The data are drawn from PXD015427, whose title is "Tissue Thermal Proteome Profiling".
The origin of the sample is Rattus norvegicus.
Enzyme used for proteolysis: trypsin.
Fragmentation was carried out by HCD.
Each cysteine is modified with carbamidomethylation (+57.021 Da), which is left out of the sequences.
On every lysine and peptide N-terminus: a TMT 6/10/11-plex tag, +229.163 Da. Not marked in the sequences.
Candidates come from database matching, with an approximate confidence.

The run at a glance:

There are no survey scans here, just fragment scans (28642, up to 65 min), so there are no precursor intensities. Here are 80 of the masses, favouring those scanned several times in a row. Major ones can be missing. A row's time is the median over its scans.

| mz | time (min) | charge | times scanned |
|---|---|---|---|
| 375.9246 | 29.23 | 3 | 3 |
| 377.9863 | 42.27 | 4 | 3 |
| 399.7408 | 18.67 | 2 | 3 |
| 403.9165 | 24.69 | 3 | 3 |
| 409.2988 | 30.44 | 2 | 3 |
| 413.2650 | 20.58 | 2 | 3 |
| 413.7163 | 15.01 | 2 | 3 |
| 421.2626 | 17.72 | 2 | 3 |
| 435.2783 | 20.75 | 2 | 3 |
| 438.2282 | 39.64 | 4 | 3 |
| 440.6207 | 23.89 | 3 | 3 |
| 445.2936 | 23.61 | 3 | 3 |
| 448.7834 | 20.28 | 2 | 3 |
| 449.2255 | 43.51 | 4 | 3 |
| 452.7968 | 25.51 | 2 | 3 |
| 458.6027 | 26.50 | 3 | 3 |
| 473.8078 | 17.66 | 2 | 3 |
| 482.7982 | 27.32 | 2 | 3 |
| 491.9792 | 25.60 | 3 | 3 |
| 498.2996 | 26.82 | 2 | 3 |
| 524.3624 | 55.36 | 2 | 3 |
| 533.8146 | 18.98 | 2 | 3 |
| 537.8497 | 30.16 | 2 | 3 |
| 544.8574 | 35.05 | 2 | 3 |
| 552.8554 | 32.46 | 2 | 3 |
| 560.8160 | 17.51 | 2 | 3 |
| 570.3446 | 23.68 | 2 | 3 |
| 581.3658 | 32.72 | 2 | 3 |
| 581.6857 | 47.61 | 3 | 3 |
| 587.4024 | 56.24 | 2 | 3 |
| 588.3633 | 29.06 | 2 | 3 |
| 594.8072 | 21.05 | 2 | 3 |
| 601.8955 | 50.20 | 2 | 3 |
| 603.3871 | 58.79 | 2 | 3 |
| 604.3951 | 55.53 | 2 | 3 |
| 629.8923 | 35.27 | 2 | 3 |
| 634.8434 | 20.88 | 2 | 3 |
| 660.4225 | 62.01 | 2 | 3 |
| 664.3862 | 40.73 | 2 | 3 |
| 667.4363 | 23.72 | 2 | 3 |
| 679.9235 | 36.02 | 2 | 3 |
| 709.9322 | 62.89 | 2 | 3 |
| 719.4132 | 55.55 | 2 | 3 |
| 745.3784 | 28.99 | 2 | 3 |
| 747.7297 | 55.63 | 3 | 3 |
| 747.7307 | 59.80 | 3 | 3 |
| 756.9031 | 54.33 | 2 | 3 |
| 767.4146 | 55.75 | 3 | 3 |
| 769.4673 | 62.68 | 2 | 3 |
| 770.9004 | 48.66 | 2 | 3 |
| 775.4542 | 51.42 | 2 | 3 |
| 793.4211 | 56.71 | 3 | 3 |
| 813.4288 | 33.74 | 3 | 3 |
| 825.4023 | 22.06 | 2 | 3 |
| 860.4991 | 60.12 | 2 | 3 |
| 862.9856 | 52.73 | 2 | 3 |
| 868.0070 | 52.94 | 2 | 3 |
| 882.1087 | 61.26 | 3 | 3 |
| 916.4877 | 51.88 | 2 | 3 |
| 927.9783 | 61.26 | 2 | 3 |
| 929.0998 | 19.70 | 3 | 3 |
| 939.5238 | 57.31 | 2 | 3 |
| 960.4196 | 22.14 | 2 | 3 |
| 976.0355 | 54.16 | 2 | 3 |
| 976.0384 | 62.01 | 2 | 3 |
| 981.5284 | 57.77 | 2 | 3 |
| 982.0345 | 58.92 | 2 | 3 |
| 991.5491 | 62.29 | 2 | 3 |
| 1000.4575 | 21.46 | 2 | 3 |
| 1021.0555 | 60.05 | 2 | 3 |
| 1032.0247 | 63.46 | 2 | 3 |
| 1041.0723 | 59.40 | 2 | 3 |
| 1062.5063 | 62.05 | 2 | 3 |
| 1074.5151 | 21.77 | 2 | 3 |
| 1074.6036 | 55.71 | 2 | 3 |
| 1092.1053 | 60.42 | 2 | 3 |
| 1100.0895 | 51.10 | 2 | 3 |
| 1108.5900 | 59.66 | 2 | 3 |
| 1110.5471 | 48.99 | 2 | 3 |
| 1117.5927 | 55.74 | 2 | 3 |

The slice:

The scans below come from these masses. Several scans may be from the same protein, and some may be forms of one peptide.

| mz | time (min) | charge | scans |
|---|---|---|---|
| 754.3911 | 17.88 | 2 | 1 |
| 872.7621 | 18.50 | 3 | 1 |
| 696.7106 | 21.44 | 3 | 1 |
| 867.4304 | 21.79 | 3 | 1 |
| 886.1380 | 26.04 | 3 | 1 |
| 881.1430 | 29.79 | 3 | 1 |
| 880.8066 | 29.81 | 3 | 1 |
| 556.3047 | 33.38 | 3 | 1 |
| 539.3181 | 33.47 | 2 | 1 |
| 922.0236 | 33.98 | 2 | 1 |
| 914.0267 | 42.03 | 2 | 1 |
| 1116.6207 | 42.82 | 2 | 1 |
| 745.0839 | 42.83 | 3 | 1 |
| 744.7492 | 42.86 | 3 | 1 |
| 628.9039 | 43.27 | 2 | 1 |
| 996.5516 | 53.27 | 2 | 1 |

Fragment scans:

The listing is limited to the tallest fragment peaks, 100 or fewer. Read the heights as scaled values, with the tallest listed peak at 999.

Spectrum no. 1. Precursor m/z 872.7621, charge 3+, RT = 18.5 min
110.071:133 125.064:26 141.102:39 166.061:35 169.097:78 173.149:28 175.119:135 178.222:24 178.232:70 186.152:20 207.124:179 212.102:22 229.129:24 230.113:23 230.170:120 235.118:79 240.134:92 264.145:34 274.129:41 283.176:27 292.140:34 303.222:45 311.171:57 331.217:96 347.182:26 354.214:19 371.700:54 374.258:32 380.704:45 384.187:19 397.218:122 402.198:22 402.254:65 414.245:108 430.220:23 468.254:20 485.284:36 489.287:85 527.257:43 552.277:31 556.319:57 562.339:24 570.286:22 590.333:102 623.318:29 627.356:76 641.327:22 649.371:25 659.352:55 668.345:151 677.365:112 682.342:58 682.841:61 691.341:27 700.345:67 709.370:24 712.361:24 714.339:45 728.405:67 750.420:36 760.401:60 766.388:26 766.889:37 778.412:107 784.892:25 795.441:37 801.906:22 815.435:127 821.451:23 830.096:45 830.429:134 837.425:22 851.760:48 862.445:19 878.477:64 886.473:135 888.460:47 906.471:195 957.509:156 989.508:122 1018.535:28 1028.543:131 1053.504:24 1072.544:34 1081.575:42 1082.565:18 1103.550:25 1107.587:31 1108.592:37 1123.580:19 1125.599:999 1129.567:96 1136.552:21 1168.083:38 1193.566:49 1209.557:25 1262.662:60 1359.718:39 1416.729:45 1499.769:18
Annotation:
175.119	y1
414.245	y4
485.284	y5
556.319	y6
627.356	y7
728.405	y8
815.435	y9
886.473	y10
957.509	y11
1028.543	y12
1125.599	y13
1262.662	y14
1359.718	y15
1416.729	y16
331.217	b1
402.254	b2
489.287	b3
590.333	b4
677.365	b5
778.412	b6
906.471	b7
1053.504	b8
229.129	y2-NH3
397.218	y4-NH3
468.254	y5-NH3
1107.587	y13-H2O
623.318	y14-NH3++
1499.769	y17-CH4SO
659.352	b5-H2O
760.401	b6-H2O
888.460	b7-H2O
989.508	b8-CH4SO
1193.566	b10-CH4SO
303.222	a1
374.258	a2
562.339	a4
649.371	a5
750.420	a6
878.477	a7
141.102	int PA-CO
169.097	int PA
207.124	int PH-CO
212.102	int TQ-H2O
230.113	int TQ
235.118	int PH
240.134	int PAA
292.140	int GPH
311.171	int PAAA
110.071	imm(H)
230.170	whole tag
1108.592	y13-H2O isotope
Rank 1: TASTSTQM[+15.9949]M[+15.9949]GPHPAAASTAAAPAAR, probability 0.99

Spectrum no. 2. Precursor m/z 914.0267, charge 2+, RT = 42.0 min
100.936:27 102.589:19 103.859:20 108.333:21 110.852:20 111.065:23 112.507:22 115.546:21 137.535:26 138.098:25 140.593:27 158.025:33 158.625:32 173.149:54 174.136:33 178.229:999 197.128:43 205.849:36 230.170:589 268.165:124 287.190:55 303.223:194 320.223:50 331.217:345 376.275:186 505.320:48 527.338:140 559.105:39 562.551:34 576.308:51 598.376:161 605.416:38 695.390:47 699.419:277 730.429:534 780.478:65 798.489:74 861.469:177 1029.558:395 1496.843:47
Annotation:
376.275	y1
505.320	y2
730.429	y4
861.469	y5
1029.558	y7
1496.843	y12
331.217	b1
527.338	b3
598.376	b4
699.419	b5
798.489	b6
780.478	b6-H2O
303.223	a1
197.128	int PV
268.165	int PVA
230.170	whole tag
Rank 1: TPVATVPAMPQEK, probability 0.99

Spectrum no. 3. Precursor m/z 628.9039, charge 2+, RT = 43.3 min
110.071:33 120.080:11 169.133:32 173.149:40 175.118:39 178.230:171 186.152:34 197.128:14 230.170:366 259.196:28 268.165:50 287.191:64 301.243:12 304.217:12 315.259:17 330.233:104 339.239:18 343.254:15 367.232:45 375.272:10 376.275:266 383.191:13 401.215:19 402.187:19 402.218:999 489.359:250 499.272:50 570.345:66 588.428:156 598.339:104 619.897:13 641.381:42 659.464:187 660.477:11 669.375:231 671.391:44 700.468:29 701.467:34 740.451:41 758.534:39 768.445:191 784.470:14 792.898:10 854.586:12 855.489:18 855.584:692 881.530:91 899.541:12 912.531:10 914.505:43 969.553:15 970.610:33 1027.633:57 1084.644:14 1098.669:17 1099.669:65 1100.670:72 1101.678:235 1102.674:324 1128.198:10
Annotation:
376.275	y1
489.359	y2
588.428	y3
659.464	y4
330.233	y4++
758.534	y5
855.584	y6
970.610	y7
287.191	b1
402.218	b2
499.272	b3
598.339	b4
669.375	b5
768.445	b6
881.530	b7
259.196	a1
570.345	a4
641.381	a5
740.451	a6
619.897	p-H2O++
169.133	int PV-CO
197.128	int PV
268.165	int PVA
367.232	int PVAV
383.191	int DPVA
230.170	whole tag
Rank 1: GDPVAVLK, probability 0.99
Likely interfering peptide: LAQELQGIR, charge 2, m/z 628.88; its peaks: y1 175.118, b4 671.391, b5 784.470, b6 912.531, y8 914.505, b7 969.553

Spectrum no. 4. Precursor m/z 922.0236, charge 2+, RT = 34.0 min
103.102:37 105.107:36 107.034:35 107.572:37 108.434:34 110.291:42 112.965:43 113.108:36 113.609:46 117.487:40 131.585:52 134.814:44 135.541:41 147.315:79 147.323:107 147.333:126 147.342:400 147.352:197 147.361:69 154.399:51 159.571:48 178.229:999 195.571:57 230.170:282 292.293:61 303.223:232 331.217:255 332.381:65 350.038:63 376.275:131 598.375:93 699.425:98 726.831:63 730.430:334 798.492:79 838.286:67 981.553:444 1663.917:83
Relative to scan 2, the neutral mass is about 15.99 Da heavier. Recurring here: that scan's b1, b4, b5, b6, y1 and y4.
Annotation:
376.275	y1
730.430	y4
331.217	b1
598.375	b4
699.425	b5
798.492	b6
981.553	y7-CH4SO
303.223	a1
230.170	whole tag
Rank 1: TPVATVPAM[+15.9949]PQEK, probability 0.99

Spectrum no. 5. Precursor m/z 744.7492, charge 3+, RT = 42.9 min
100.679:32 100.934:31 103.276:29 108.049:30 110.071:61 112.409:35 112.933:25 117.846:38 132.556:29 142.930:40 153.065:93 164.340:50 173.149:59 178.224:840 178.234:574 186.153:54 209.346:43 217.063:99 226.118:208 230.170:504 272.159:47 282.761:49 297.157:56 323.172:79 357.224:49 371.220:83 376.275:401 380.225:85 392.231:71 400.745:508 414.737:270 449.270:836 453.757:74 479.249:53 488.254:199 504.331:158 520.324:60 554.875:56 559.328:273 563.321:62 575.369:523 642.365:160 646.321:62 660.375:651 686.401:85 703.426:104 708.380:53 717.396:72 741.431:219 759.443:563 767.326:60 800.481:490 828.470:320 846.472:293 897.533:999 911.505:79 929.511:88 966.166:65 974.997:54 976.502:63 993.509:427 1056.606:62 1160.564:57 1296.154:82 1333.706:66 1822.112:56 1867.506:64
Annotation:
376.275	y1
504.331	y2
575.369	y3
703.426	y4
800.481	y5
400.745	y5++
897.533	y6
449.270	y6++
559.328	b3
660.375	b4
759.443	b5
846.472	b6
993.509	b7
686.401	y4-NH3
392.231	y5-NH3++
642.365	b4-H2O
741.431	b5-H2O
828.470	b6-H2O
929.511	b7-CH4SO
226.118	int PQ
272.159	int LAS
297.157	int PQA
323.172	int PPQ
230.170	whole tag
Rank 1: ESLTVSM[+15.9949]LASAPPQAQK, probability 0.99

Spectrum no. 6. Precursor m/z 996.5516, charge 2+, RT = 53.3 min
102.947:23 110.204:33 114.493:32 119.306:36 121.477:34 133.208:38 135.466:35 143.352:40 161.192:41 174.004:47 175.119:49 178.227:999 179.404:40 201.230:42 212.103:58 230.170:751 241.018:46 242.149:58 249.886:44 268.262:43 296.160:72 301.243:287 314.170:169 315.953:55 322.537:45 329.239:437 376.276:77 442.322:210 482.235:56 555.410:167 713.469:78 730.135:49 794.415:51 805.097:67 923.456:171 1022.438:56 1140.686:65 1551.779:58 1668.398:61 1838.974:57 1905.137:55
Annotation:
175.119	y1
482.235	y4
794.415	y7
923.456	y8
329.239	b1
442.322	b2
555.410	b3
713.469	b5
301.243	a1
242.149	int IGA
230.170	whole tag
Rank 1: VILTGIGADEQLAGYSR, probability 0.99

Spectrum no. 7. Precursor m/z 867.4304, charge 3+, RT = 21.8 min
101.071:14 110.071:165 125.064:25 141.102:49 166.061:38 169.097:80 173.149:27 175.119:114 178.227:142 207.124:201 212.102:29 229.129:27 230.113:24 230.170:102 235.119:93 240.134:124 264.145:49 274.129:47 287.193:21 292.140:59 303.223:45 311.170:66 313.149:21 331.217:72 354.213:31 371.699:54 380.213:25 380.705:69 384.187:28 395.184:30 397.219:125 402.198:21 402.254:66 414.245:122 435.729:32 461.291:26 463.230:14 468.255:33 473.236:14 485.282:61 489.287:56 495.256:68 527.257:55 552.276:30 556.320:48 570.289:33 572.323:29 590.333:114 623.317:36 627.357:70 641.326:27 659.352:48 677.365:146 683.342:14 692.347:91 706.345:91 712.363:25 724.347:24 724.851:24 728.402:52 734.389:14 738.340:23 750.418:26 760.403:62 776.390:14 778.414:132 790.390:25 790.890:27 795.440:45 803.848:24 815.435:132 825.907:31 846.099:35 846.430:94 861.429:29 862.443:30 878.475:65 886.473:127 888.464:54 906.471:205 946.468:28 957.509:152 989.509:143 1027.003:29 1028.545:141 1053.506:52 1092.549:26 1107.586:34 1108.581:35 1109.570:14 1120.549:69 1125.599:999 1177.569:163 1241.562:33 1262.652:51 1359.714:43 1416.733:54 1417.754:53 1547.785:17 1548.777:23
Relative to scan 1, this peptide measures about 16.00 Da lighter. Shared peaks include scan 1's y9, y10, y11, y12, y13, y14, y15 and y16.
Annotation:
175.119	y1
414.245	y4
485.282	y5
556.320	y6
627.357	y7
728.402	y8
815.435	y9
886.473	y10
957.509	y11
1028.545	y12
1125.599	y13
1262.652	y14
1359.714	y15
1416.733	y16
1547.785	y17
331.217	b1
402.254	b2
489.287	b3
590.333	b4
677.365	b5
778.414	b6
906.471	b7
1053.506	b8
1241.562	b10
738.340	b12++
229.129	y2-NH3
397.219	y4-NH3
468.255	y5-NH3
1107.586	y13-H2O
1108.581	y13-NH3
623.317	y14-NH3++
572.323	b4-H2O
659.352	b5-H2O
760.403	b6-H2O
888.464	b7-H2O
989.509	b8-CH4SO
1120.549	b9-CH4SO
1177.569	b10-CH4SO
303.223	a1
461.291	a3
750.418	a6
878.475	a7
846.099	p-CH4SO+++
861.429	p-H2O+++
141.102	int PA-CO
169.097	int PA
207.124	int PH-CO
212.102	int TQ-H2O
230.113	int TQ
235.119	int PH
240.134	int PAA
292.140	int GPH
311.170	int PAAA
101.071	imm(Q)
110.071	imm(H)
230.170	whole tag
846.430	p-CH4SO+++ isotope
1548.777	y17 isotope
Rank 1: TASTSTQM[+15.9949]MGPHPAAASTAAAPAAR, probability 0.99

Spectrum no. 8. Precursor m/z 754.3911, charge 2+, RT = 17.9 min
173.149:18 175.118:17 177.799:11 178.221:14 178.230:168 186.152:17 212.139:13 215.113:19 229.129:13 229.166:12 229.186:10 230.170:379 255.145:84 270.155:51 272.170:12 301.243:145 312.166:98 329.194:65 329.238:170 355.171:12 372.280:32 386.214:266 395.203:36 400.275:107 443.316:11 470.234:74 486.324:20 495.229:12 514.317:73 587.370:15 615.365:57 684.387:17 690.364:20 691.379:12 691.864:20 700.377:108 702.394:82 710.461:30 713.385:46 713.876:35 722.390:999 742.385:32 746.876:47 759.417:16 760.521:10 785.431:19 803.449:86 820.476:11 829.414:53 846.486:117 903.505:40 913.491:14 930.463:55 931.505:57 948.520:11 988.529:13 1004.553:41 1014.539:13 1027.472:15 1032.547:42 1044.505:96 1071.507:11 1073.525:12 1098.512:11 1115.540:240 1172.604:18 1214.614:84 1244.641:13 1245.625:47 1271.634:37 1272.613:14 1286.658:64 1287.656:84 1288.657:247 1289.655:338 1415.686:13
Annotation:
175.118	y1
272.170	y2
329.194	y3
329.238	b1
400.275	b2
514.317	b3
615.365	b4
702.394	b5
803.449	b6
931.505	b7
1032.547	b8
255.145	y2-NH3
312.166	y3-NH3
742.385	y7-CH4SO
829.414	y8-CH4SO
930.463	y9-CH4SO
1044.505	y10-CH4SO
1115.540	y11-CH4SO
684.387	b5-H2O
785.431	b6-H2O
913.491	b7-H2O
1014.539	b8-H2O
1172.604	b10-CH4SO
301.243	a1
372.280	a2
486.324	a3
587.370	a4
903.505	a7
1004.553	a8
722.390	p-CH4SO++
230.170	whole tag
Rank 1: VANTSTQTM[+15.9949]GPR, probability 0.99

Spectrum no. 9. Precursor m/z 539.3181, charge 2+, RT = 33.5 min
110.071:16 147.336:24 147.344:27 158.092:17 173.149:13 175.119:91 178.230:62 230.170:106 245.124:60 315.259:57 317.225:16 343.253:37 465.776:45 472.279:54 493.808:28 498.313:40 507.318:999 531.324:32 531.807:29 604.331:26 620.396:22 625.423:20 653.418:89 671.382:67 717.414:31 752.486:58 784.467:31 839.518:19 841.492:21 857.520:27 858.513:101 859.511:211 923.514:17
Annotation:
175.119	y1
531.324	y5
343.253	b1
604.331	b4
717.414	b5
158.092	y1-NH3
245.124	y2-NH3
671.382	y7-CH4SO
653.418	b5-CH4SO
752.486	b6-CH4SO
839.518	b7-CH4SO
315.259	a1
507.318	p-CH4SO++
230.170	whole tag
Rank 1: LGM[+15.9949]GLVSR, probability 0.90

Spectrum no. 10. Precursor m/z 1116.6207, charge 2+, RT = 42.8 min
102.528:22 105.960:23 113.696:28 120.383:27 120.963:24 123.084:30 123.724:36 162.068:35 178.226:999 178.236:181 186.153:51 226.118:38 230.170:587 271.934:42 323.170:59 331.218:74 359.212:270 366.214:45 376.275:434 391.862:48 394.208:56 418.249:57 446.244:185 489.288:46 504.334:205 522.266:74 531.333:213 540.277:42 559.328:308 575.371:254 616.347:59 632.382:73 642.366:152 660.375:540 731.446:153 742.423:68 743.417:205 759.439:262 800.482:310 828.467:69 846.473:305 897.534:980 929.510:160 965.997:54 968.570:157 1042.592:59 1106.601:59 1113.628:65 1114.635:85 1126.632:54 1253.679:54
Same neutral mass as scan 5, in a different charge state and at about the same time. The peaks in common include scan 5's b4, b5, b6, y1, y2, y3, y5 and y6.
Annotation:
376.275	y1
504.334	y2
575.371	y3
800.482	y5
897.534	y6
968.570	y7
1126.632	y9
359.212	b1
446.244	b2
559.328	b3
660.375	b4
759.439	b5
846.473	b6
1106.601	b8
642.366	b4-H2O
828.467	b6-H2O
929.510	b7-CH4SO
1042.592	b8-CH4SO
1113.628	b9-CH4SO
331.218	a1
418.249	a2
531.333	a3
632.382	a4
731.446	a5
226.118	int PQ
323.170	int PPQ
394.208	int APPQ
522.266	int PPQAQ
230.170	whole tag
1114.635	b9-CH4SO isotope
Rank 1: ESLTVSM[+15.9949]LASAPPQAQK, probability 0.99

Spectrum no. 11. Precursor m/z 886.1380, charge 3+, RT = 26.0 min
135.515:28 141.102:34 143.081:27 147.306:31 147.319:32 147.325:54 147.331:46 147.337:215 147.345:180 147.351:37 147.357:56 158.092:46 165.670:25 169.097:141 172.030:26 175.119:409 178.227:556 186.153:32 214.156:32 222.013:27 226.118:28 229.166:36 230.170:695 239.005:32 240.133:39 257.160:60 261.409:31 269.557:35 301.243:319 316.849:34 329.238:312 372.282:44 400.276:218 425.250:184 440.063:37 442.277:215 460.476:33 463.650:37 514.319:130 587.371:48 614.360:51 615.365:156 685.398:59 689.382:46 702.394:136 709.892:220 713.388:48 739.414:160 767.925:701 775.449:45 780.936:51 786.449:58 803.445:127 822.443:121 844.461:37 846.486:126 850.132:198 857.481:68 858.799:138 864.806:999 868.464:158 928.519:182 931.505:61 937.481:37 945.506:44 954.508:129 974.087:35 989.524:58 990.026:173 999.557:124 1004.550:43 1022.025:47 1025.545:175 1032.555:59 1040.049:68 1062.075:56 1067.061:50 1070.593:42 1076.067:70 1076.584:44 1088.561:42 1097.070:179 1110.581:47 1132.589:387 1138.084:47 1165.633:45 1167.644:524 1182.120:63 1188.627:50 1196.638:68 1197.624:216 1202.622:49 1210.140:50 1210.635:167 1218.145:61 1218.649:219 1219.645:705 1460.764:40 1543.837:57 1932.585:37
Relative to scan 8, the neutral mass is about 1148.62 Da heavier. The peaks in common include scan 8's b2, b3, b4, b5, b6, b7, b8 and y1.
Annotation:
175.119	y1
442.277	y4
614.360	y6
685.398	y7
786.449	y8
857.481	y9
928.519	y10
999.557	y11
1070.593	y12
1167.644	y13
739.414	y16++
329.238	b1
400.276	b2
514.319	b3
615.365	b4
702.394	b5
803.445	b6
931.505	b7
1032.555	b8
1022.025	b19++
158.092	y1-NH3
257.160	y2-NH3
425.250	y4-NH3
301.243	a1
372.282	a2
587.371	a4
775.449	a6
1004.550	a8
864.806	p-CH4SO+++
240.133	int PAA
230.170	whole tag
Rank 1: VANTSTQTM[+15.9949]GPRPAAAATAATPAVR, probability 0.99

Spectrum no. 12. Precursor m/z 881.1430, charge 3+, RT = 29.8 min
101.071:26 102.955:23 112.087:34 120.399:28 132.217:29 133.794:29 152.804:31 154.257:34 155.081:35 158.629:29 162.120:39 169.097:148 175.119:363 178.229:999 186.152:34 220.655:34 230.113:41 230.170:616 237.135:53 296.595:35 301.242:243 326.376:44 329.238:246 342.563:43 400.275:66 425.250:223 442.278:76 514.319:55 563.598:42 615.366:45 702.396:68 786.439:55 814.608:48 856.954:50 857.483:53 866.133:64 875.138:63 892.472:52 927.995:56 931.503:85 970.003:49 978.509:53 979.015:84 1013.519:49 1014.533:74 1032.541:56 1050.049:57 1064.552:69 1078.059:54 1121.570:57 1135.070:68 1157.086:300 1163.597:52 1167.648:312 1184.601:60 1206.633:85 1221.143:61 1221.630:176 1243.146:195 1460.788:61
Annotation:
175.119	y1
442.278	y4
786.439	y8
857.483	y9
1167.648	y13
970.003	y20++
1013.519	y21++
329.238	b1
400.275	b2
514.319	b3
615.366	b4
702.396	b5
931.503	b7
1032.541	b8
1163.597	b9
856.954	b15++
892.472	b16++
927.995	b17++
978.509	b18++
425.250	y4-NH3
1460.788	y16-NH3
1014.533	b8-H2O
301.242	a1
875.138	p-NH3+++
101.071	imm(Q)
112.087	imm(R-NH3)
230.170	whole tag
979.015	b18++ isotope
Rank 1: VANTSTQTMGPRPAAAATAATPAVR picked at isotope +1, probability 0.99

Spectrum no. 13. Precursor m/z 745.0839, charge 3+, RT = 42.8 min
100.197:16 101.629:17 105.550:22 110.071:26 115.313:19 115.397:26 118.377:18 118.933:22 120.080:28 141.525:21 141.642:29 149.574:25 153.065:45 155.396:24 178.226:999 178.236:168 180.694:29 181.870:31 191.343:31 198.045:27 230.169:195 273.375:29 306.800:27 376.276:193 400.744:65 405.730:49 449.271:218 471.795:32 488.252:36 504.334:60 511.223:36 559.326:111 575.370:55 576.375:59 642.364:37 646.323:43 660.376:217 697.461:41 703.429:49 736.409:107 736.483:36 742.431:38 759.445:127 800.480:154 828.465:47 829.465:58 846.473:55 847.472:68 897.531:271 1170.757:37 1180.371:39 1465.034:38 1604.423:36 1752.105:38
Annotation:
376.276	y1
504.334	y2
575.370	y3
703.429	y4
800.480	y5
400.744	y5++
897.531	y6
449.271	y6++
559.326	b3
660.376	b4
759.445	b5
846.473	b6
642.364	b4-H2O
828.465	b6-H2O
230.169	whole tag
576.375	y3 isotope
829.465	b6-H2O isotope
847.472	b6 isotope
Rank 1: ESLTVSM[+15.9949]LASAPPQAQK picked at isotope +1, probability 0.99

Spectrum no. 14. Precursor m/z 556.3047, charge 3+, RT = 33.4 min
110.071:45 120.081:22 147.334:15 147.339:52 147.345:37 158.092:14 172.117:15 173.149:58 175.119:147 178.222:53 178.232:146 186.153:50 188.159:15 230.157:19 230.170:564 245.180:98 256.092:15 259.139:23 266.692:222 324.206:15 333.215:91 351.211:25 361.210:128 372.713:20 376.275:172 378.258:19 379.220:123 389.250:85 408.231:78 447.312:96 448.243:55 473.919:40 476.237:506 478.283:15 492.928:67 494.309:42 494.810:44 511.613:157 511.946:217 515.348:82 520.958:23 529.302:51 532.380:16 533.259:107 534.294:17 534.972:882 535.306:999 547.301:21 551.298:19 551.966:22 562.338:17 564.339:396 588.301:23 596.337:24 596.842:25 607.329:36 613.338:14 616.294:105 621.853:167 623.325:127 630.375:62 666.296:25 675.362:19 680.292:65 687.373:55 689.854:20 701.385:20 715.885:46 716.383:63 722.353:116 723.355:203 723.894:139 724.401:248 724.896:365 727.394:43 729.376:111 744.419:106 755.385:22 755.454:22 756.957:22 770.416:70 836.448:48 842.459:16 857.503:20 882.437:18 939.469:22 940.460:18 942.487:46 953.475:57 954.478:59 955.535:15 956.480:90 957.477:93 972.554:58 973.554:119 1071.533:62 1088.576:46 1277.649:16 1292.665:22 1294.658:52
Annotation:
376.275	y1
532.380	y2
266.692	y2++
324.206	y3++
494.309	y6++
596.337	y8++
361.210	b1
476.237	b2
533.259	b3
680.292	b4
515.348	y2-NH3
630.375	y3-NH3
744.419	y4-NH3
372.713	y4-NH3++
857.503	y5-NH3
564.339	y8-CH4SO++
616.294	b4-CH4SO
729.376	b5-CH4SO
842.459	b6-CH4SO
1071.533	b8-CH4SO
333.215	a1
448.243	a2
534.972	p-CH4SO+++
230.170	whole tag
494.810	y6++ isotope
535.306	p-CH4SO+++ isotope
596.842	y8++ isotope
Rank 1: MN[+0.9840]GM[+15.9949]LLNDRK, probability 0.99

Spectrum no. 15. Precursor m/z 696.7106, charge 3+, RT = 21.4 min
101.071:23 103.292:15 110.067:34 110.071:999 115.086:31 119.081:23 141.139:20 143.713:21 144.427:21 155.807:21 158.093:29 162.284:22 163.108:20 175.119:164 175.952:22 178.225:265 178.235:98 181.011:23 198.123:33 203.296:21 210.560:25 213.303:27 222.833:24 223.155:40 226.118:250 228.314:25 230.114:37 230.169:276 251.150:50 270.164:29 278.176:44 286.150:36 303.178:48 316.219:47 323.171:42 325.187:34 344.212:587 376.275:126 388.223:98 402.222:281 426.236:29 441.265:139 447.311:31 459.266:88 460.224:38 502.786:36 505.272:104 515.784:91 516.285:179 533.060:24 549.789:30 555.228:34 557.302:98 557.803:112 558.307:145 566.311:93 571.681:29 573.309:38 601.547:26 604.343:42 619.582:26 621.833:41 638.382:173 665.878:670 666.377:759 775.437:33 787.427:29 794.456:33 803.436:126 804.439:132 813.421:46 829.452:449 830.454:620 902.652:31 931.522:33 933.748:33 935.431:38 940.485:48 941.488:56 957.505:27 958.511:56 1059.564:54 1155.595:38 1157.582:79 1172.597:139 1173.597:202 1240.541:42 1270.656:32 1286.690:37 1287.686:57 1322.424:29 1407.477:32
Annotation:
175.119	y1
303.178	y2
505.272	y4
604.343	y5
829.452	y7
957.505	y8
1172.597	y10
344.212	b1
441.265	b2
666.377	b4
803.436	b5
402.222	b5++
515.784	b7++
566.311	b8++
158.093	y1-NH3
286.150	y2-NH3
940.485	y8-NH3
557.302	b8-H2O++
316.219	a1
638.382	a4
775.437	a5
198.123	int PQ-CO
223.155	int HL-CO
226.118	int PQ
230.114	int TQ
251.150	int HL
323.171	int PPQ
325.187	int PQV
426.236	int PQVT
101.071	imm(Q)
110.071	imm(H)
230.169	whole tag
557.803	b8-H2O++ isotope
558.307	b8-H2O++ 2nd isotope
804.439	b5 isotope
941.488	y8-NH3 isotope
1173.597	y10 isotope
Rank 1: NPPQHLNTQPQVTTQR, probability 0.99

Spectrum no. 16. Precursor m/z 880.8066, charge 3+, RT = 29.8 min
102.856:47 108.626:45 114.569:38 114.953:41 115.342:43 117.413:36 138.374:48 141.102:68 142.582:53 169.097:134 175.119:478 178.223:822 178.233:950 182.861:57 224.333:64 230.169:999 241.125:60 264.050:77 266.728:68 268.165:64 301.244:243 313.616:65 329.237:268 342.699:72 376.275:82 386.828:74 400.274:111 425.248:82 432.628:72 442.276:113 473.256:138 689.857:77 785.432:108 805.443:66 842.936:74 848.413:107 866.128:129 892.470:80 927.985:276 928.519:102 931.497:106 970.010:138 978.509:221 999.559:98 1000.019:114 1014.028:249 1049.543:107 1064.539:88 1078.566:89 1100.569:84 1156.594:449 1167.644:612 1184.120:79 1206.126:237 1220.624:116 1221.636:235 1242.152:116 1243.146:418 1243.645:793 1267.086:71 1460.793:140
Relative to scan 11, the neutral mass is about 15.99 Da lighter. Shared peaks include scan 11's b1, b2, b7, y1, y4, y10, y11 and y13. Shifted by that mass, divided by the ion's charge: scan 11's b19++ to 1014.028.
Annotation:
175.119	y1
442.276	y4
928.519	y10
999.559	y11
1167.644	y13
970.010	y20++
1156.594	y24++
329.237	b1
400.274	b2
931.497	b7
892.470	b16++
927.985	b17++
978.509	b18++
1014.028	b19++
1049.543	b20++
1184.120	b23++
425.248	y4-NH3
1460.793	y16-NH3
785.432	b6-H2O
301.244	a1
268.165	int PAV
230.169	whole tag
Rank 1: VANTSTQTMGPRPAAAATAATPAVR, probability 0.99

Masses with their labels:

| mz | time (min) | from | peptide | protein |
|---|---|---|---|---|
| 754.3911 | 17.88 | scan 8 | VANTSTQTM[+15.9949]GPR | Pabpc1 |
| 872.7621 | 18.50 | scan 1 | TASTSTQM[+15.9949]M[+15.9949]GPHPAAASTAAAPAAR | a variant or close relative of Pabpc1 |
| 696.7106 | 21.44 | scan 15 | NPPQHLNTQPQVTTQR | a variant or close relative of Pabpc1 |
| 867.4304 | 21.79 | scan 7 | TASTSTQM[+15.9949]MGPHPAAASTAAAPAAR | a variant or close relative of Pabpc1 |
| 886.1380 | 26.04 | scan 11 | VANTSTQTM[+15.9949]GPRPAAAATAATPAVR | Pabpc1 |
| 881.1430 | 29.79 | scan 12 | VANTSTQTMGPRPAAAATAATPAVR picked at isotope +1 | Pabpc1 |
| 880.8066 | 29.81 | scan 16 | VANTSTQTMGPRPAAAATAATPAVR | Pabpc1 |
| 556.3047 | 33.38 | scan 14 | MN[+0.9840]GM[+15.9949]LLNDRK | Pabpc1 |
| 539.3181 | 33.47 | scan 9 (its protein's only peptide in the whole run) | LGM[+15.9949]GLVSR | Arfgap2 (rests on one peptide) |
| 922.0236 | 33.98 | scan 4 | TPVATVPAM[+15.9949]PQEK | Rrbp1 |
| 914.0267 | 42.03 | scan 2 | TPVATVPAMPQEK | Rrbp1 |
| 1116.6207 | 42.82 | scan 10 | ESLTVSM[+15.9949]LASAPPQAQK | a variant or close relative of Pabpc1 |
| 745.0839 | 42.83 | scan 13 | ESLTVSM[+15.9949]LASAPPQAQK picked at isotope +1 | a variant or close relative of Pabpc1 |
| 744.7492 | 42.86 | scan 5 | ESLTVSM[+15.9949]LASAPPQAQK | a variant or close relative of Pabpc1 |
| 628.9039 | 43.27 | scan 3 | GDPVAVLK | Rrbp1 |
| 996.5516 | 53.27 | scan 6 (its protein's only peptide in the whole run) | VILTGIGADEQLAGYSR | Asnsd1 (rests on one peptide) |

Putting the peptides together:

- Scans 1, 5, 7, 8, 10, 11, 12, 13, 14, 15 and 16: 6 peptides of Polyadenylate-binding protein 1 (Pabpc1, Q9EPH8) or of its close relatives.
- Scans 2, 3 and 4: 2 peptides of Ribosome-binding protein 1 (Rrbp1, F1M853). These scans cover residues 119-131 and 742-749 of its 1453 residues.